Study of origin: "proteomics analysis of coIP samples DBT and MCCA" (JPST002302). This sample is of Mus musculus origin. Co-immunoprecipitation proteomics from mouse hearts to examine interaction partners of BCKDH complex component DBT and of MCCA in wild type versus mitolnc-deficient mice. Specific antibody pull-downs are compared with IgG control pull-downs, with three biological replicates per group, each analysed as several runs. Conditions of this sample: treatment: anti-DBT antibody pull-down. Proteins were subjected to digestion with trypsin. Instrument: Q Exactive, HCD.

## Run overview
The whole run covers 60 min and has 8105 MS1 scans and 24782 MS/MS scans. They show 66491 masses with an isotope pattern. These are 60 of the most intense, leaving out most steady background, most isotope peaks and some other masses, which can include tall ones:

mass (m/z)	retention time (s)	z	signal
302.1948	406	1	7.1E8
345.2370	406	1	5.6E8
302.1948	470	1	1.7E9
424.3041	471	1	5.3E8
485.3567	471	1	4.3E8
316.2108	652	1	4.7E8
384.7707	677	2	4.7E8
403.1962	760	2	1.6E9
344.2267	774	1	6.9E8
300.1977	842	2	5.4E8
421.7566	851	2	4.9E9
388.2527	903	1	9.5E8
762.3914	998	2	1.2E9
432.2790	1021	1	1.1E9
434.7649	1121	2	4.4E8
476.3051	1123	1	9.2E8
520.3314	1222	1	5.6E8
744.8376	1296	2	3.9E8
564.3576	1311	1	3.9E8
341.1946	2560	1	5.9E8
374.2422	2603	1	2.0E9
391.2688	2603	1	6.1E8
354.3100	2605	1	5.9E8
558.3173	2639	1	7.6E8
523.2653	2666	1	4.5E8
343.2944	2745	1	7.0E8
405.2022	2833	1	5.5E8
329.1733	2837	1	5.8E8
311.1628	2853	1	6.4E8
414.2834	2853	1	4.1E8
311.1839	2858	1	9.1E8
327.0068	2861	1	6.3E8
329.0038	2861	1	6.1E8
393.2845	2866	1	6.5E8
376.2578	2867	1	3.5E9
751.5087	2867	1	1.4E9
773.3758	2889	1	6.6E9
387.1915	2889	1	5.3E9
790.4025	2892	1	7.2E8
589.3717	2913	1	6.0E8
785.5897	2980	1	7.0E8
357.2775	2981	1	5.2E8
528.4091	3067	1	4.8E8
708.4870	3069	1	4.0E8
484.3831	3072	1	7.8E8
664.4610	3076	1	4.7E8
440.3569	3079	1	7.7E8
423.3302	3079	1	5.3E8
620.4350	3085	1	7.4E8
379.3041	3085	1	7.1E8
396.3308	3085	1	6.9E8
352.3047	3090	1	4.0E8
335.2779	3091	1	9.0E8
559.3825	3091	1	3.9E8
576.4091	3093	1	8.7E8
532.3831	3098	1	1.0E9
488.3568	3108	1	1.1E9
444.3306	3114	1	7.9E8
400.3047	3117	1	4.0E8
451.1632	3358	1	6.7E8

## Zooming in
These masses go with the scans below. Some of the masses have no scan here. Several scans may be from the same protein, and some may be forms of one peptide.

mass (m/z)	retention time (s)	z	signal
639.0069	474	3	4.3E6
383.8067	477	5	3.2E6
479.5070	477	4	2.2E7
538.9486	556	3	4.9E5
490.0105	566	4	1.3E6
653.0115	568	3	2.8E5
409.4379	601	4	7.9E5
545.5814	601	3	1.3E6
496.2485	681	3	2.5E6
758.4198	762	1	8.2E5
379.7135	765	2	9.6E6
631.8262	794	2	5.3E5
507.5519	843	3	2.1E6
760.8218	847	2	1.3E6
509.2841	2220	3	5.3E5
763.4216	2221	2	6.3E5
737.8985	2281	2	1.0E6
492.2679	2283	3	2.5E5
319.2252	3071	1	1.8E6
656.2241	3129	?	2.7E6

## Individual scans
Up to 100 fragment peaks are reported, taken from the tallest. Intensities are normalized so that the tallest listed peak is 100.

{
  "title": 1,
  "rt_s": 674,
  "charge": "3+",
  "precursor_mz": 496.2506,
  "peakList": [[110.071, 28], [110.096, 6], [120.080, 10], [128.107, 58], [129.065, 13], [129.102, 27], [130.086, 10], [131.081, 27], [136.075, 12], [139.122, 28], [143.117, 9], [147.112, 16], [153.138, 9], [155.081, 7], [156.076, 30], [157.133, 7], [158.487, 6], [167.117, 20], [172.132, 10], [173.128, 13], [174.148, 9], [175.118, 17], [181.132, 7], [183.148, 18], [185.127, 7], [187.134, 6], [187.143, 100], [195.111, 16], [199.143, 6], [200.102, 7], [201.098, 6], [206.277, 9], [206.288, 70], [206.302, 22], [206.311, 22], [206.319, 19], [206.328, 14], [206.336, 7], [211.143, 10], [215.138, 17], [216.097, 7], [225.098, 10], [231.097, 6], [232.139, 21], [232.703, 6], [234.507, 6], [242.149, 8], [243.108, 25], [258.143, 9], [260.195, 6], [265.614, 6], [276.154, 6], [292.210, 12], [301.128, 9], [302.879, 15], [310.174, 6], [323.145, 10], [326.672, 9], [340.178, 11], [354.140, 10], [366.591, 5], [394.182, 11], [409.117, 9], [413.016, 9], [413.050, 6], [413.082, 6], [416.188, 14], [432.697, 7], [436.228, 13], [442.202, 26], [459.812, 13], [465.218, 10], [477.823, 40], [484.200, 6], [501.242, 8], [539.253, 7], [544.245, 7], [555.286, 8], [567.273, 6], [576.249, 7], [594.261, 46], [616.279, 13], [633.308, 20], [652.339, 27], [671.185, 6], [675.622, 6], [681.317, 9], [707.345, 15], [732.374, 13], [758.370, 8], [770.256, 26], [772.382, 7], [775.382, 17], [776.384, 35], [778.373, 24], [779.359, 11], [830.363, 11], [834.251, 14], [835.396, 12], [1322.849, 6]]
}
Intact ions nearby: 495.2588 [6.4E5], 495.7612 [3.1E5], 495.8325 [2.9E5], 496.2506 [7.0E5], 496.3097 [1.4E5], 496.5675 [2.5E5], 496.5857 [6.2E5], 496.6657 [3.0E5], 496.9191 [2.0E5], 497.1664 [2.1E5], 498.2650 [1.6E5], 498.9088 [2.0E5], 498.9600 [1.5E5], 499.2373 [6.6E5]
Best candidate: GQHAAEIQPLAQSH
Match confidence: firm, 99%
Runners-up: none found
Protein: Myoglobin (Mb, P04247)
Fragment ions:
m/z 110.071: H immonium
m/z 156.076: y1
m/z 225.098: y2-H2O
m/z 243.108: y2
m/z 323.145: b3
m/z 326.672: y6 2+
m/z 354.140: y3-NH3
m/z 394.182: b4
m/z 442.202: y4
m/z 465.218: b5
m/z 555.286: y5
m/z 576.249: b6-H2O
m/z 594.261: b6
m/z 652.339: y6
m/z 707.345: b7
m/z 835.396: b8

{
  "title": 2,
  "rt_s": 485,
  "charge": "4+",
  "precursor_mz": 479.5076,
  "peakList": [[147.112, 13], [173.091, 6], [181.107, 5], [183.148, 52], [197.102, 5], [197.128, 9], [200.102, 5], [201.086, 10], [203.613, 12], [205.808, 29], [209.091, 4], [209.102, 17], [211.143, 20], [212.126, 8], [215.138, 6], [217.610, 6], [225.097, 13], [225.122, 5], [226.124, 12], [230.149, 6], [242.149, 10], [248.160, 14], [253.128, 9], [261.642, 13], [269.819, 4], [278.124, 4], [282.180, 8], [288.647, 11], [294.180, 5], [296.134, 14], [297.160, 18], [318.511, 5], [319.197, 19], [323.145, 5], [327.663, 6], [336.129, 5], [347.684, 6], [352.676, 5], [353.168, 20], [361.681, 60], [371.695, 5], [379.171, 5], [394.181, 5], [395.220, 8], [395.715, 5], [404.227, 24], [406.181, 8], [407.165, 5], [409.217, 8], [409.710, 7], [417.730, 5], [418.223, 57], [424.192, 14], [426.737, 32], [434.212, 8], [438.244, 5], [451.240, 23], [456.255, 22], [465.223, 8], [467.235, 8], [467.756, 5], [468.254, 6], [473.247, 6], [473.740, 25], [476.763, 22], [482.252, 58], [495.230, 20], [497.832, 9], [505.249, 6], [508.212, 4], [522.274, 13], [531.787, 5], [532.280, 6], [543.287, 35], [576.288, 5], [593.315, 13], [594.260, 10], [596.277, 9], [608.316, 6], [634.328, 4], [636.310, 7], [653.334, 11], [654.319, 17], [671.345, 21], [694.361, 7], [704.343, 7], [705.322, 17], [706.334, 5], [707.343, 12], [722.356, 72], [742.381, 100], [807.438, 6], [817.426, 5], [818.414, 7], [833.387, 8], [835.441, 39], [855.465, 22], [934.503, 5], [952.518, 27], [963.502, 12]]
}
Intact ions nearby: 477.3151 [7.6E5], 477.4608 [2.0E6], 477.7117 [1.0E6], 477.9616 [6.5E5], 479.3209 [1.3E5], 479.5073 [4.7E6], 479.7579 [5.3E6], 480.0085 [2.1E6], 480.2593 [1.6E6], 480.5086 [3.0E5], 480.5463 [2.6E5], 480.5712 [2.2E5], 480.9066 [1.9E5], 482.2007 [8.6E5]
Best candidate: KGQHAAEIQPLAQSHATK
Match confidence: firm, 99%
Runners-up: none found
Protein: Myoglobin (Mb, P04247)
Fragment ions:
m/z 147.112: y1
m/z 173.091: int AT
m/z 181.107: int HA-CO
m/z 183.148: int PL-CO
m/z 197.102: int SH-CO
m/z 200.102: int AQ
m/z 201.086: int AE
m/z 209.102: int HA
m/z 211.143: int PL
m/z 217.610: b4-NH3 2+
m/z 225.097: int SH
m/z 226.124: b4 2+
m/z 230.149: y2-H2O
m/z 242.149: int IQ
m/z 248.160: y2
m/z 253.128: b5-NH3 2+
m/z 261.642: b5 2+
m/z 278.124: int SHA-H2O
m/z 282.180: int PLA
m/z 288.647: b6-NH3 2+
m/z 296.134: int SHA
m/z 297.160: b6 2+
m/z 319.197: y3
m/z 323.145: int GQH
m/z 327.663: y6-NH3 2+
m/z 352.676: b7-H2O 2+
m/z 353.168: b7-NH3 2+
m/z 361.681: b7 2+
m/z 371.695: y7 2+
m/z 394.181: int GQHA
m/z 409.217: b8-H2O 2+
m/z 409.710: b8-NH3 2+
m/z 418.223: b8 2+
m/z 424.192: int AQSH
m/z 434.212: b4-NH3
m/z 438.244: y4-H2O
m/z 451.240: b4
m/z 456.255: y4
m/z 467.756: y9-H2O 2+
m/z 468.254: y9-NH3 2+
m/z 473.247: b9-H2O 2+
m/z 473.740: b9-NH3 2+
m/z 476.763: y9 2+
m/z 482.252: b9 2+
m/z 505.249: b5-NH3
m/z 522.274: b5
m/z 531.787: y10-H2O 2+
m/z 532.280: y10-NH3 2+
m/z 543.287: y5
m/z 576.288: b6-NH3
m/z 593.315: b6
m/z 634.328: int PLAQSH
m/z 653.334: y6-H2O
m/z 654.319: y6-NH3
m/z 671.345: y6
m/z 694.361: a7
m/z 704.343: b7-H2O
m/z 722.356: b7
m/z 742.381: y7
m/z 817.426: b8-H2O
m/z 818.414: b8-NH3
m/z 835.441: b8
m/z 855.465: y8
m/z 934.503: y9-H2O
m/z 952.518: y9
m/z 963.502: b9

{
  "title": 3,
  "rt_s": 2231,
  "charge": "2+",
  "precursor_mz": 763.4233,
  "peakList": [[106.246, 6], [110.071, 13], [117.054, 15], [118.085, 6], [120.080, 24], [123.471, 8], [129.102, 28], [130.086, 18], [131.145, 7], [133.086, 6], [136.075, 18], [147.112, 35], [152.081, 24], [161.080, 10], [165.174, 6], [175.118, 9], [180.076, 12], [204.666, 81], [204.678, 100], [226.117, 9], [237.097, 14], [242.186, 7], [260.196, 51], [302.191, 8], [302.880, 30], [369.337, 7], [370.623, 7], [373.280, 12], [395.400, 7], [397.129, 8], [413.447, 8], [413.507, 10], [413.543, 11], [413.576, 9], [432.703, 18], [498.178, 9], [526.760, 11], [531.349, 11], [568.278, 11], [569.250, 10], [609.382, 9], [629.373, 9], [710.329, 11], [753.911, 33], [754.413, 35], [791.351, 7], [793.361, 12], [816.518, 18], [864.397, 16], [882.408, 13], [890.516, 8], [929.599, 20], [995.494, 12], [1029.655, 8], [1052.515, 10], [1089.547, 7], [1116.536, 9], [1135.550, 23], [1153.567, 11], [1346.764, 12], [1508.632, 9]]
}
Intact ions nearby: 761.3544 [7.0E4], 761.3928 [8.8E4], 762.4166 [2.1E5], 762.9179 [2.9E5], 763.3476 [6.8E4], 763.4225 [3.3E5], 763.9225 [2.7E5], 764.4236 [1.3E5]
Best candidate: [+42.0106]-HGC[+57.0215]TVLTALGTILK
Match confidence: fair, 80%
Runners-up: none found
Protein: Myoglobin (Mb, P04247), if the peptide is right
Fragment ions:
m/z 110.071: H immonium
m/z 129.102: y1-H2O
m/z 130.086: y1-NH3
m/z 147.112: y1
m/z 152.081: a1
m/z 180.076: b1
m/z 237.097: b2
m/z 242.186: y2-H2O
m/z 260.196: y2
m/z 373.280: y3
m/z 397.129: b3
m/z 432.703: b8-H2O 2+
m/z 498.178: b4
m/z 526.760: b10 2+
m/z 531.349: y5
m/z 568.278: b11-H2O 2+
m/z 710.329: b6
m/z 754.413: parent-H2O 2+
m/z 793.361: b7-H2O
m/z 816.518: y8
m/z 864.397: b8-H2O
m/z 882.408: b8
m/z 929.599: y9
m/z 995.494: b9
m/z 1052.515: b10
m/z 1135.550: b11-H2O
m/z 1153.567: b11
m/z 1346.764: y13

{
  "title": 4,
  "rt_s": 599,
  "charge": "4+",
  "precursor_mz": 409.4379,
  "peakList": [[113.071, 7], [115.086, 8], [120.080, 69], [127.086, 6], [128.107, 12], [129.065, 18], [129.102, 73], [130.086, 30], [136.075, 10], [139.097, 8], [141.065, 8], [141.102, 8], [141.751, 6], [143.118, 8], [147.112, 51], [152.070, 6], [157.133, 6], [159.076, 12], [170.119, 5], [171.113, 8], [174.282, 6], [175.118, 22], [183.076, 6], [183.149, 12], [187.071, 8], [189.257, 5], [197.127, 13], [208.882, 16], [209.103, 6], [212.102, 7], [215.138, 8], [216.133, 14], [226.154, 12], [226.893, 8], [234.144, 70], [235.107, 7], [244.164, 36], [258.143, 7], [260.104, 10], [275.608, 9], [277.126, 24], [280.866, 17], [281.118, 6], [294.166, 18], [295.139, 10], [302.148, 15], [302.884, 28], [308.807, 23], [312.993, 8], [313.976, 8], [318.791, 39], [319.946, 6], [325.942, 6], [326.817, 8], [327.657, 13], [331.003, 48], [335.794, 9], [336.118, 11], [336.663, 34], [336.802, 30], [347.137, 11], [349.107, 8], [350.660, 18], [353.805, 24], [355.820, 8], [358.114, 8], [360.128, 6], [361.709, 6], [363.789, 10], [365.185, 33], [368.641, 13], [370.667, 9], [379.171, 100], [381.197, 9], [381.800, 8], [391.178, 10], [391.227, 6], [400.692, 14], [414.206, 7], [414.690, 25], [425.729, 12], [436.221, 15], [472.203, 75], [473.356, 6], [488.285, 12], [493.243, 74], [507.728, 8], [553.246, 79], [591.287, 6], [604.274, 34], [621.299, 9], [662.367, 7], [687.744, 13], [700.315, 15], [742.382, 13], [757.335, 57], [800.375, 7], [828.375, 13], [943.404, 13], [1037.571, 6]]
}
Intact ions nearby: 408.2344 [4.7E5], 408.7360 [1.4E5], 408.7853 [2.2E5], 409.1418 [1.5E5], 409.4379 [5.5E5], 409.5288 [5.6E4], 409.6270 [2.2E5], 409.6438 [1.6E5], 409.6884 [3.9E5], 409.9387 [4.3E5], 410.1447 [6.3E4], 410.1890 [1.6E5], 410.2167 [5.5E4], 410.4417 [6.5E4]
Best candidate: RHSGDFGADAQGAMSK
Match confidence: firm, 99%
Runners-up: none found
Protein: Myoglobin (Mb, P04247)
Fragment ions:
m/z 120.080: F immonium
m/z 129.065: int GA
m/z 129.102: y1-H2O
m/z 130.086: y1-NH3
m/z 147.112: y1
m/z 159.076: int AD-CO
m/z 187.071: int AD
m/z 216.133: y2-H2O
m/z 234.144: y2
m/z 260.104: int GAM
m/z 277.126: b5 2+
m/z 294.166: b2
m/z 302.148: y6-H2O 2+
m/z 347.137: int GAMS
m/z 350.660: b6 2+
m/z 365.185: y3
m/z 379.171: b7 2+
m/z 381.197: b3
m/z 414.690: b8 2+
m/z 436.221: y4
m/z 472.203: b9 2+
m/z 493.243: y5
m/z 553.246: b5
m/z 604.274: y6-NH3
m/z 621.299: y6
m/z 700.315: b6
m/z 757.335: b7
m/z 800.375: a8
m/z 828.375: b8
m/z 943.404: b9

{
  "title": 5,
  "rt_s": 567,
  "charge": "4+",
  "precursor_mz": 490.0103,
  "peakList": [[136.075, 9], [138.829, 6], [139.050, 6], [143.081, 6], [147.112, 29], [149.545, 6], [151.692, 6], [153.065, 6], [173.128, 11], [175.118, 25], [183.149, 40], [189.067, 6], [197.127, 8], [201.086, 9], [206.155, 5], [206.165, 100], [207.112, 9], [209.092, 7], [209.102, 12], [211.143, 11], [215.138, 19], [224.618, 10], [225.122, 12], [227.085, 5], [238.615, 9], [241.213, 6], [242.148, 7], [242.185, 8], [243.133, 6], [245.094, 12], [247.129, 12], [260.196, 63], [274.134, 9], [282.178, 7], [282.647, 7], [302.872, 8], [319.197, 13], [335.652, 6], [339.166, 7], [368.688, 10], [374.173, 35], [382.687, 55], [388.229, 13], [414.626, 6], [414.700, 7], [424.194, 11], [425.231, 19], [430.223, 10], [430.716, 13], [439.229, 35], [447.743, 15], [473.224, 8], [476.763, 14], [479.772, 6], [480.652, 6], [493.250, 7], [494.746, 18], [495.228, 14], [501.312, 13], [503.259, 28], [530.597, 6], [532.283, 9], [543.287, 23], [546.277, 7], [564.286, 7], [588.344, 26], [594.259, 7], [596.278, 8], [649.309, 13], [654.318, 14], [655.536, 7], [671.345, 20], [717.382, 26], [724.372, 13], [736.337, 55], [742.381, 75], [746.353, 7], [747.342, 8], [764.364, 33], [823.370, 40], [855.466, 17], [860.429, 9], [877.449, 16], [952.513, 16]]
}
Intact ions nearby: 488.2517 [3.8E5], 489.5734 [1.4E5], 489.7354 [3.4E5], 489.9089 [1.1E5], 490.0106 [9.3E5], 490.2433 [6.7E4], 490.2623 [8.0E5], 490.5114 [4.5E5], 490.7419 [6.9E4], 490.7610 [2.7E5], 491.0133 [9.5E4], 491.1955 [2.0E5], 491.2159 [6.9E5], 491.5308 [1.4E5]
Against scan 2, this peptide measures about 42.01 Da heavier. Recurring here: that scan's y1, y3, y5, y6, y7, y8, y9 and y9 2+. Moved by the same mass, divided by the ion's charge: that scan's b4 to 493.250, b4 2+ to 247.129, b5 to 564.286, b5 2+ to 282.647, b7 to 764.364.
Best candidate: [+42.0106]-KGQHAAEIQPLAQSHATK
Match confidence: good, 90%
Runners-up: K[+42.0106]GQHAAEIQPLAQSHATK, speculative, 10%
These differ only in where the modification sits.
Protein: Myoglobin (Mb, P04247)
Fragment ions, taking the likeliest candidate:
m/z 143.081: int AA
m/z 147.112: y1
m/z 183.149: int PL-CO
m/z 201.086: int AE
m/z 209.102: int HA
m/z 211.143: int PL
m/z 215.138: int EI-CO
m/z 225.122: int EI-H2O
m/z 238.615: b4-NH3 2+
m/z 242.148: int IQ
m/z 243.133: int EI
m/z 247.129: b4 2+
m/z 274.134: b5-NH3 2+
m/z 282.178: int PLA
m/z 282.647: b5 2+
m/z 319.197: y3
m/z 339.166: b3-NH3
m/z 374.173: b7-NH3 2+
m/z 382.687: b7 2+
m/z 424.194: int AQSH
m/z 430.223: b8-H2O 2+
m/z 430.716: b8-NH3 2+
m/z 439.229: b8 2+
m/z 476.763: y9 2+
m/z 493.250: b4
m/z 494.746: b9-NH3 2+
m/z 503.259: b9 2+
m/z 532.283: y10-NH3 2+
m/z 543.287: y5
m/z 546.277: b5-H2O
m/z 564.286: b5
m/z 654.318: y6-NH3
m/z 671.345: y6
m/z 724.372: y7-H2O
m/z 742.381: y7
m/z 746.353: b7-H2O
m/z 747.342: b7-NH3
m/z 764.364: b7
m/z 855.466: y8
m/z 860.429: b8-NH3
m/z 877.449: b8
m/z 952.513: y9

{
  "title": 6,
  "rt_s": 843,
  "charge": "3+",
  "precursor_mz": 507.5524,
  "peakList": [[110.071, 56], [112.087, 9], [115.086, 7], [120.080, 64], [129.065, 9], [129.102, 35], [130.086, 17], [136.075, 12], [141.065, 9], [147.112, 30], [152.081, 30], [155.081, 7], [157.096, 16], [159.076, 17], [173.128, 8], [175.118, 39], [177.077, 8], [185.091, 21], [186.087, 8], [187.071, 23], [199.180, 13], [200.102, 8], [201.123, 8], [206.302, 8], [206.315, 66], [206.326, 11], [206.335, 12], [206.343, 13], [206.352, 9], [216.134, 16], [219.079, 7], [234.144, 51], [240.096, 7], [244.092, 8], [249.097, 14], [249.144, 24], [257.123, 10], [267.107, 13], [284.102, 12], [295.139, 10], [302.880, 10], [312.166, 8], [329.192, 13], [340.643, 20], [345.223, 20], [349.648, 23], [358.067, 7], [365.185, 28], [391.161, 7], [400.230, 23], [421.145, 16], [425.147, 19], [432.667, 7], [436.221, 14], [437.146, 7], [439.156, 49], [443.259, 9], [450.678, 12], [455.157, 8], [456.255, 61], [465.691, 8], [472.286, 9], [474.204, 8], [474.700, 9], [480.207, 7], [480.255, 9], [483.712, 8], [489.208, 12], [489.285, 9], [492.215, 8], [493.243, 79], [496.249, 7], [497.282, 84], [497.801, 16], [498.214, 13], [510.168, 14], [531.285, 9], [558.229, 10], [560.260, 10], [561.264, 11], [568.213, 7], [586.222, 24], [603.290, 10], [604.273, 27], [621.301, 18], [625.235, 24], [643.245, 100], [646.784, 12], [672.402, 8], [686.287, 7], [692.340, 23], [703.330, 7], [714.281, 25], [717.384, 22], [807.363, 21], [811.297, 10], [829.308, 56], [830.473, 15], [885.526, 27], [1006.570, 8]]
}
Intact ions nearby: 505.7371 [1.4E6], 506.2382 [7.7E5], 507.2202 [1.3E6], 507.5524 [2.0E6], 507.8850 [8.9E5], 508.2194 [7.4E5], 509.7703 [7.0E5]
Relative to scan 4, this peptide measures about 114.09 Da lighter. Recurring here: that scan's y1, y2, y3, y4, y5 and y6. Moved by the same mass: scan 4's b3 to 267.107 (b2 here), b5 to 439.156 (b4 here), b6 to 586.222 (b5 here), b7 to 643.245 (b6 here), b8 to 714.281 (b7 here).
Best candidate: [+42.0106]-HSGDFGADAQGAMSK
Match confidence: fair, 80%
Runners-up: none found
Protein: Myoglobin (Mb, P04247), if the peptide is right
Fragment ions:
m/z 110.071: H immonium
m/z 120.080: F immonium
m/z 129.065: int GA
m/z 129.102: y1-H2O
m/z 130.086: y1-NH3
m/z 147.112: y1
m/z 152.081: a1
m/z 159.076: int AD-CO
m/z 186.087: int QG
m/z 187.071: int AD
m/z 200.102: int AQ
m/z 216.134: y2-H2O
m/z 219.079: int MS
m/z 234.144: y2
m/z 244.092: int GAD
m/z 249.097: b2-H2O
m/z 257.123: int AQG
m/z 267.107: b2
m/z 365.185: y3
m/z 391.161: int DFGA
m/z 421.145: b4-H2O
m/z 436.221: y4
m/z 439.156: b4
m/z 450.678: b9 2+
m/z 493.243: y5
m/z 558.229: a5
m/z 568.213: b5-H2O
m/z 586.222: b5
m/z 603.290: y6-H2O
m/z 604.273: y6-NH3
m/z 621.301: y6
m/z 625.235: b6-H2O
m/z 643.245: b6
m/z 686.287: a7
m/z 692.340: y7
m/z 714.281: b7
m/z 807.363: y8
m/z 811.297: b8-H2O
m/z 829.308: b8

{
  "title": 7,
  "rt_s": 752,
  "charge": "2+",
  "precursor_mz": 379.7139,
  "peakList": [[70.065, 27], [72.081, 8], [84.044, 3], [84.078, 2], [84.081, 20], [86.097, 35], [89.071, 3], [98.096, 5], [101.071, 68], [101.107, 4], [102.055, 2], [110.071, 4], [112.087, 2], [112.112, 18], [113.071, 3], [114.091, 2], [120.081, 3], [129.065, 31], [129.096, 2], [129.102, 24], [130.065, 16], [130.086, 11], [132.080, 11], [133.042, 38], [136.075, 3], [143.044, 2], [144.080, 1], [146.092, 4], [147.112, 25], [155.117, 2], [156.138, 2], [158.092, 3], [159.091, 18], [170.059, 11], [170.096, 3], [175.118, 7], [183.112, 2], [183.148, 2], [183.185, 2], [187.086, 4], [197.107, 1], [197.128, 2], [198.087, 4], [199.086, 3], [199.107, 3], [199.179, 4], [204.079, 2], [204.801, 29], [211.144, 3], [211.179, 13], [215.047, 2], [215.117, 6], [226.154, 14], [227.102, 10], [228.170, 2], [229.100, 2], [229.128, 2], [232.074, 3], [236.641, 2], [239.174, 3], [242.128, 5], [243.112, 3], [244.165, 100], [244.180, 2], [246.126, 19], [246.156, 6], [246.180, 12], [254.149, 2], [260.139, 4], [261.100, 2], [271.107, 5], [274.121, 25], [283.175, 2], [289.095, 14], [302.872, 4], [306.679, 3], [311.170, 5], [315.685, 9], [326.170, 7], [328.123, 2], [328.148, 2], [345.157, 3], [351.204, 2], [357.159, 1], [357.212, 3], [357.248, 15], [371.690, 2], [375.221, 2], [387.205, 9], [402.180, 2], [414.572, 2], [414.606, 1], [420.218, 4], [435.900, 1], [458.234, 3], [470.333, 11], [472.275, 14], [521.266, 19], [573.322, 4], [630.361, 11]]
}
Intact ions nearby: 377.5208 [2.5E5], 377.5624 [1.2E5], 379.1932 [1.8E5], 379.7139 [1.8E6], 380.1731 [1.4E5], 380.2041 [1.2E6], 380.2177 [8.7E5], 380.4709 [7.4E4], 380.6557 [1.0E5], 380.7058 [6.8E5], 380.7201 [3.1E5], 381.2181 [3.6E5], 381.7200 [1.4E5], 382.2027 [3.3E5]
Best candidate: GAC[+57.0215]LLPK
Match confidence: firm, 99%
Runners-up: none found
Protein: Albumin (ALB, P02769, Bos taurus), a common contaminant
Fragment ions:
m/z 70.065: P immonium
m/z 84.081: K-NH3 immonium
m/z 86.097: L/I immonium
m/z 101.071: a2
m/z 101.107: K immonium
m/z 129.065: b2
m/z 129.102: y1-H2O
m/z 130.086: y1-NH3
m/z 133.042: C(cam) immonium
m/z 147.112: y1
m/z 183.148: int LP-CO
m/z 204.079: int AC[+57.0215]-CO
m/z 211.144: int LP
m/z 226.154: y2-H2O
m/z 232.074: int AC[+57.0215]
m/z 244.165: y2
m/z 246.126: int C[+57.0215]L-CO
m/z 261.100: a3
m/z 274.121: int C[+57.0215]L
m/z 289.095: b3
m/z 315.685: y5 2+
m/z 345.157: int AC[+57.0215]L
m/z 351.204: y6 2+
m/z 357.248: y3
m/z 387.205: int C[+57.0215]LL
m/z 402.180: b4
m/z 470.333: y4
m/z 630.361: y5

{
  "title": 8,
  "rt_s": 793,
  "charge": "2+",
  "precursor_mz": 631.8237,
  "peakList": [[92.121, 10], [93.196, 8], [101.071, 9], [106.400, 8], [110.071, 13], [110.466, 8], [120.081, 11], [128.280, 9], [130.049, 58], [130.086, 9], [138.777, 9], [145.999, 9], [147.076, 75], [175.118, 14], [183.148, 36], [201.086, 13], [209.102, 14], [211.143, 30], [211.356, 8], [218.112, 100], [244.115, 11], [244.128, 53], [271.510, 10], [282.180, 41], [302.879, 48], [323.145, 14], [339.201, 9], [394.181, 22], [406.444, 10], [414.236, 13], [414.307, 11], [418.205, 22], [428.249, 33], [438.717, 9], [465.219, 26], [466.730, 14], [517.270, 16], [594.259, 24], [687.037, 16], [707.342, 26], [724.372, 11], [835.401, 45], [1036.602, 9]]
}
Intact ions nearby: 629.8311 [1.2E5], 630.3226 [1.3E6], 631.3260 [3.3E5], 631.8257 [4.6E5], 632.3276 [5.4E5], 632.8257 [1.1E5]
Relative to scan 1, this peptide measures about 224.10 Da lighter. Recurring here: scan 1's b3, b4, b5, b6, b7 and b8. Moved by the same mass: that scan's y6 to 428.249 (y4 here).
Best candidate: GQHAAEIQPLAQ
Match confidence: firm, 99%
Runners-up: none found
Protein: Myoglobin (Mb, P04247)
Fragment ions:
m/z 101.071: Q immonium
m/z 110.071: H immonium
m/z 130.049: y1-NH3
m/z 147.076: y1
m/z 183.148: int PL-CO
m/z 201.086: y2-NH3
m/z 209.102: int HA
m/z 211.143: int PL
m/z 218.112: y2
m/z 282.180: int PLA
m/z 323.145: b3
m/z 339.201: int IQP
m/z 394.181: b4
m/z 418.205: b8 2+
m/z 428.249: y4
m/z 465.219: b5
m/z 466.730: b9 2+
m/z 594.259: b6
m/z 707.342: b7
m/z 835.401: b8

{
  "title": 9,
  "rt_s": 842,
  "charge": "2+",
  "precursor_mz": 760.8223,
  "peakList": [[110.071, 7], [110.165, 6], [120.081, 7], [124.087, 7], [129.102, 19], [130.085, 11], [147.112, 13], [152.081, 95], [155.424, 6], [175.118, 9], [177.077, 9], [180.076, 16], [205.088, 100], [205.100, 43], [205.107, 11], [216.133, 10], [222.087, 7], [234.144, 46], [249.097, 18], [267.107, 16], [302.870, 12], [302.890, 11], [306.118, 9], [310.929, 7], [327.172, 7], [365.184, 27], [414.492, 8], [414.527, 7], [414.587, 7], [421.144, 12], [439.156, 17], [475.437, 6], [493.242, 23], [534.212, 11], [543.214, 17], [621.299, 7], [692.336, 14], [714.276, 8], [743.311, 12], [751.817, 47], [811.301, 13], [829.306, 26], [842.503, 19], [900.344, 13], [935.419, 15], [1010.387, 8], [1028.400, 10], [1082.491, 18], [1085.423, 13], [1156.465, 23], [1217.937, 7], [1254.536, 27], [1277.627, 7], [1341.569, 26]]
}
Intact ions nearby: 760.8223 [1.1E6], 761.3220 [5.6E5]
Compared with scan 4, the neutral mass is about 114.09 Da lighter. Recurring here: scan 4's y1, y2, y3, y5 and y6. Moved by the same mass: scan 4's b2 to 180.076 (b1 here), b3 to 267.107 (b2 here), b5 to 439.156 (b4 here), b8 to 714.276 (b7 here), b9 to 829.306 (b8 here).
Best candidate: [+42.0106]-HSGDFGADAQGAMSK
Match confidence: good, 85%
Runners-up: none found
Protein: Myoglobin (Mb, P04247)
Fragment ions:
m/z 110.071: H immonium
m/z 120.081: F immonium
m/z 129.102: y1-H2O
m/z 130.085: y1-NH3
m/z 147.112: y1
m/z 152.081: a1
m/z 180.076: b1
m/z 216.133: y2-H2O
m/z 234.144: y2
m/z 249.097: b2-H2O
m/z 267.107: b2
m/z 306.118: b3-H2O
m/z 365.184: y3
m/z 421.144: b4-H2O
m/z 439.156: b4
m/z 493.242: y5
m/z 534.212: b11-H2O 2+
m/z 543.214: b11 2+
m/z 621.299: y6
m/z 692.336: y7
m/z 714.276: b7
m/z 751.817: parent-H2O 2+
m/z 811.301: b8-H2O
m/z 829.306: b8
m/z 900.344: b9
m/z 935.419: y10
m/z 1010.387: b10-H2O
m/z 1028.400: b10
m/z 1082.491: y11
m/z 1085.423: b11
m/z 1156.465: b12
m/z 1254.536: y13
m/z 1341.569: y14

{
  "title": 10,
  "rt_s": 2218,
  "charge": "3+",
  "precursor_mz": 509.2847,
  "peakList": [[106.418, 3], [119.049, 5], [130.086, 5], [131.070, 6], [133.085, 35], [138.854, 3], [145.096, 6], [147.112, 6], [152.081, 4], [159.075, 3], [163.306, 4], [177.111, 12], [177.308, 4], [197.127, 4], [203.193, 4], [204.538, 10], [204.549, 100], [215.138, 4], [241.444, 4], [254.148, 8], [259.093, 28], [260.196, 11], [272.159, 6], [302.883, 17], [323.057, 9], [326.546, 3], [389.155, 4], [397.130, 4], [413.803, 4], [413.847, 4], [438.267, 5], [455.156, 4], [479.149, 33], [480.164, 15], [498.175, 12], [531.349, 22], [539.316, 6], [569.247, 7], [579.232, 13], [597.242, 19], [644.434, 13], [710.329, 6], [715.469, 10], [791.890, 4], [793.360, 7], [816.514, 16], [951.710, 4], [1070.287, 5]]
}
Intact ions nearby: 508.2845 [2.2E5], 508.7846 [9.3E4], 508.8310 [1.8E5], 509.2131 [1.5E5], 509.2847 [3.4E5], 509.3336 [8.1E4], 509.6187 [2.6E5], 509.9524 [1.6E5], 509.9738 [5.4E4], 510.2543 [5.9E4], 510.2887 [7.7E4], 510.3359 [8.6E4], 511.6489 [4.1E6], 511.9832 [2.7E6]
Best candidate: [+42.0106]-HGC[+57.0215]TVLTALGTILK
Match confidence: good, 90%
Runners-up: none found
Protein: Myoglobin (Mb, P04247)
Fragment ions:
m/z 130.086: y1-NH3
m/z 147.112: y1
m/z 152.081: a1
m/z 254.148: int LGT-H2O
m/z 260.196: y2
m/z 272.159: int LGT
m/z 397.130: b3
m/z 480.164: b4-H2O
m/z 498.175: b4
m/z 531.349: y5
m/z 569.247: a5
m/z 579.232: b5-H2O
m/z 597.242: b5
m/z 644.434: y6
m/z 710.329: b6
m/z 715.469: y7
m/z 793.360: b7-H2O
m/z 816.514: y8

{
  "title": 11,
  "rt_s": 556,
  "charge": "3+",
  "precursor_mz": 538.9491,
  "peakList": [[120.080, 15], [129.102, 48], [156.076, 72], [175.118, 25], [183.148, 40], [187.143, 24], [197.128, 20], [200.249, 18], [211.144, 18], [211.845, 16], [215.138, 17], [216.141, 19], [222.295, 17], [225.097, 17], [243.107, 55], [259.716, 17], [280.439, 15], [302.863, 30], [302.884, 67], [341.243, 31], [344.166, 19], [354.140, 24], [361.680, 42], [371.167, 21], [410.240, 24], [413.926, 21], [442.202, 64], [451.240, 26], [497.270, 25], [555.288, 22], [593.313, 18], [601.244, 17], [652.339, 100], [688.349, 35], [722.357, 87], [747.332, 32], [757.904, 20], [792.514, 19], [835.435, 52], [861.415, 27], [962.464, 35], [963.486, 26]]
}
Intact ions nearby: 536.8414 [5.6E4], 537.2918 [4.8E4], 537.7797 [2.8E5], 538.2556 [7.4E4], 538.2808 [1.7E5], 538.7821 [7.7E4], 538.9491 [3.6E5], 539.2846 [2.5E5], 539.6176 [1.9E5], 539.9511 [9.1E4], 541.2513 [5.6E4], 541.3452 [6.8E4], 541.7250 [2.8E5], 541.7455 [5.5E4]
Against scan 1, this peptide measures about 128.10 Da heavier. Shared peaks include scan 1's y1, y2, y4, y5 and y6. Shifted by that mass: that scan's b3 to 451.240 (b4 here), b5 to 593.313 (b6 here), b6 to 722.357 (b7 here), b7 to 835.435 (b8 here), b8 to 963.486 (b9 here).
Best candidate: KGQHAAEIQPLAQSH
Match confidence: firm, 99%
Runners-up: none found
Protein: Myoglobin (Mb, P04247)
Fragment ions:
m/z 156.076: y1
m/z 183.148: int PL-CO
m/z 211.144: int PL
m/z 225.097: y2-H2O
m/z 243.107: y2
m/z 354.140: y3-NH3
m/z 361.680: b7 2+
m/z 371.167: y3
m/z 410.240: int QPLA
m/z 442.202: y4
m/z 451.240: b4
m/z 497.270: int PLAQS
m/z 555.288: y5
m/z 593.313: b6
m/z 652.339: y6
m/z 722.357: b7
m/z 835.435: b8
m/z 963.486: b9

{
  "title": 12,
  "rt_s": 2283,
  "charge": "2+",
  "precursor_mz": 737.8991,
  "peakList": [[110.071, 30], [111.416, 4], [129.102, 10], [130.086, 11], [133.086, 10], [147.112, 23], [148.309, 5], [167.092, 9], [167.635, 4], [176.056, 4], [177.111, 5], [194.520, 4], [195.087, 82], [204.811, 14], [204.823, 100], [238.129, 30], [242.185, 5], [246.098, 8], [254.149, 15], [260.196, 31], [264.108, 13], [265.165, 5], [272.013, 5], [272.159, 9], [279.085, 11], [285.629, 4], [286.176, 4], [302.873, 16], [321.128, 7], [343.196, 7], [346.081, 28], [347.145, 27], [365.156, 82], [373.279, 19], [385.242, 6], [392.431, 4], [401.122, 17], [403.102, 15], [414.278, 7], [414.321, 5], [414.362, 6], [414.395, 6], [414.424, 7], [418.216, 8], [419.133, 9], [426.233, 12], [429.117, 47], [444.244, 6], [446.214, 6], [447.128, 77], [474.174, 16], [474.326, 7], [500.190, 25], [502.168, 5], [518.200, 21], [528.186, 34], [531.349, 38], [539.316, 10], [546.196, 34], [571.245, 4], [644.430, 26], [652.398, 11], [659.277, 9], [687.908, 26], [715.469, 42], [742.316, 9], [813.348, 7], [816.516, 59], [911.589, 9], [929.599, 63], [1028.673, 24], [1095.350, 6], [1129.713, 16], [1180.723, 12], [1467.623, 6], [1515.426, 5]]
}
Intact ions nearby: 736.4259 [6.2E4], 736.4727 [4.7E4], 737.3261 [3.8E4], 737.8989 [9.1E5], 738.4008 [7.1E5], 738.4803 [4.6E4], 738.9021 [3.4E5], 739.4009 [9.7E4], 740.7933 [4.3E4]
Compared with scan 10, the neutral mass is about 51.05 Da lighter. The peaks in common include scan 10's y1, y2, y5, y6, y7 and y8. Moved by the same mass: scan 10's b3 to 346.081, b4 to 447.128, b5 to 546.196, b6 to 659.277.
Best candidate: HGC[+47.9847]TVLTALGTILK
Match confidence: good, 90%
Runners-up: none found
Protein: Myoglobin (Mb, P04247)
Fragment ions:
m/z 110.071: H immonium
m/z 129.102: y1-H2O
m/z 130.086: y1-NH3
m/z 147.112: y1
m/z 167.092: a2
m/z 195.087: b2
m/z 242.185: y2-H2O
m/z 254.149: int LGT-H2O
m/z 260.196: y2
m/z 272.159: int LGT
m/z 286.176: int LTA
m/z 343.196: int TALG
m/z 346.081: b3
m/z 373.279: y3
m/z 385.242: int VLTA
m/z 419.133: a4
m/z 429.117: b4-H2O
m/z 447.128: b4
m/z 474.326: y4
m/z 518.200: a5
m/z 528.186: b5-H2O
m/z 531.349: y5
m/z 546.196: b5
m/z 644.430: y6
m/z 659.277: b6
m/z 715.469: y7
m/z 742.316: b7-H2O
m/z 813.348: b8-H2O
m/z 816.516: y8
m/z 911.589: y9-H2O
m/z 929.599: y9
m/z 1028.673: y10
m/z 1129.713: y11

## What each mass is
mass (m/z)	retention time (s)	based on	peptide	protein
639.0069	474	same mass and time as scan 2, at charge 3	KGQHAAEIQPLAQSHATK	Mb
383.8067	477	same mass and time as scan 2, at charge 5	KGQHAAEIQPLAQSHATK	Mb
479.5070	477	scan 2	KGQHAAEIQPLAQSHATK	Mb
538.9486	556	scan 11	KGQHAAEIQPLAQSH	Mb
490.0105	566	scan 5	[+42.0106]-KGQHAAEIQPLAQSHATK (site uncertain)	Mb
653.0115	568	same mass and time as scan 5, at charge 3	[+42.0106]-KGQHAAEIQPLAQSHATK (site uncertain)	Mb
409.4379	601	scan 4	RHSGDFGADAQGAMSK	Mb
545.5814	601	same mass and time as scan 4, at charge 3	RHSGDFGADAQGAMSK	Mb
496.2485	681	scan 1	GQHAAEIQPLAQSH	Mb
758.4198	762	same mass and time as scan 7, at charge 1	GAC[+57.0215]LLPK	ALB of Bos taurus, a contaminant
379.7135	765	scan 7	GAC[+57.0215]LLPK	ALB of Bos taurus, a contaminant
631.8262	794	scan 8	GQHAAEIQPLAQ	Mb
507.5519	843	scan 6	[+42.0106]-HSGDFGADAQGAMSK (uncertain)	Mb, if the peptide is right
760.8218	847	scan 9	[+42.0106]-HSGDFGADAQGAMSK	Mb
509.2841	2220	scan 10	[+42.0106]-HGC[+57.0215]TVLTALGTILK	Mb
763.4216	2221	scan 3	[+42.0106]-HGC[+57.0215]TVLTALGTILK (uncertain)	Mb, if the peptide is right
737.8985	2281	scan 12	HGC[+47.9847]TVLTALGTILK	Mb
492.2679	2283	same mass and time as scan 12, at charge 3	HGC[+47.9847]TVLTALGTILK	Mb
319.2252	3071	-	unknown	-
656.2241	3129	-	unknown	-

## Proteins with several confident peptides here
- Scans 1, 2, 4, 5, 8, 9, 10, 11 and 12: 7 peptides of Myoglobin (Mb, P04247). These scans cover residues 65-78, 80-97 and 119-134 of its 154 residues. Scans 3 and 6 may belong here too.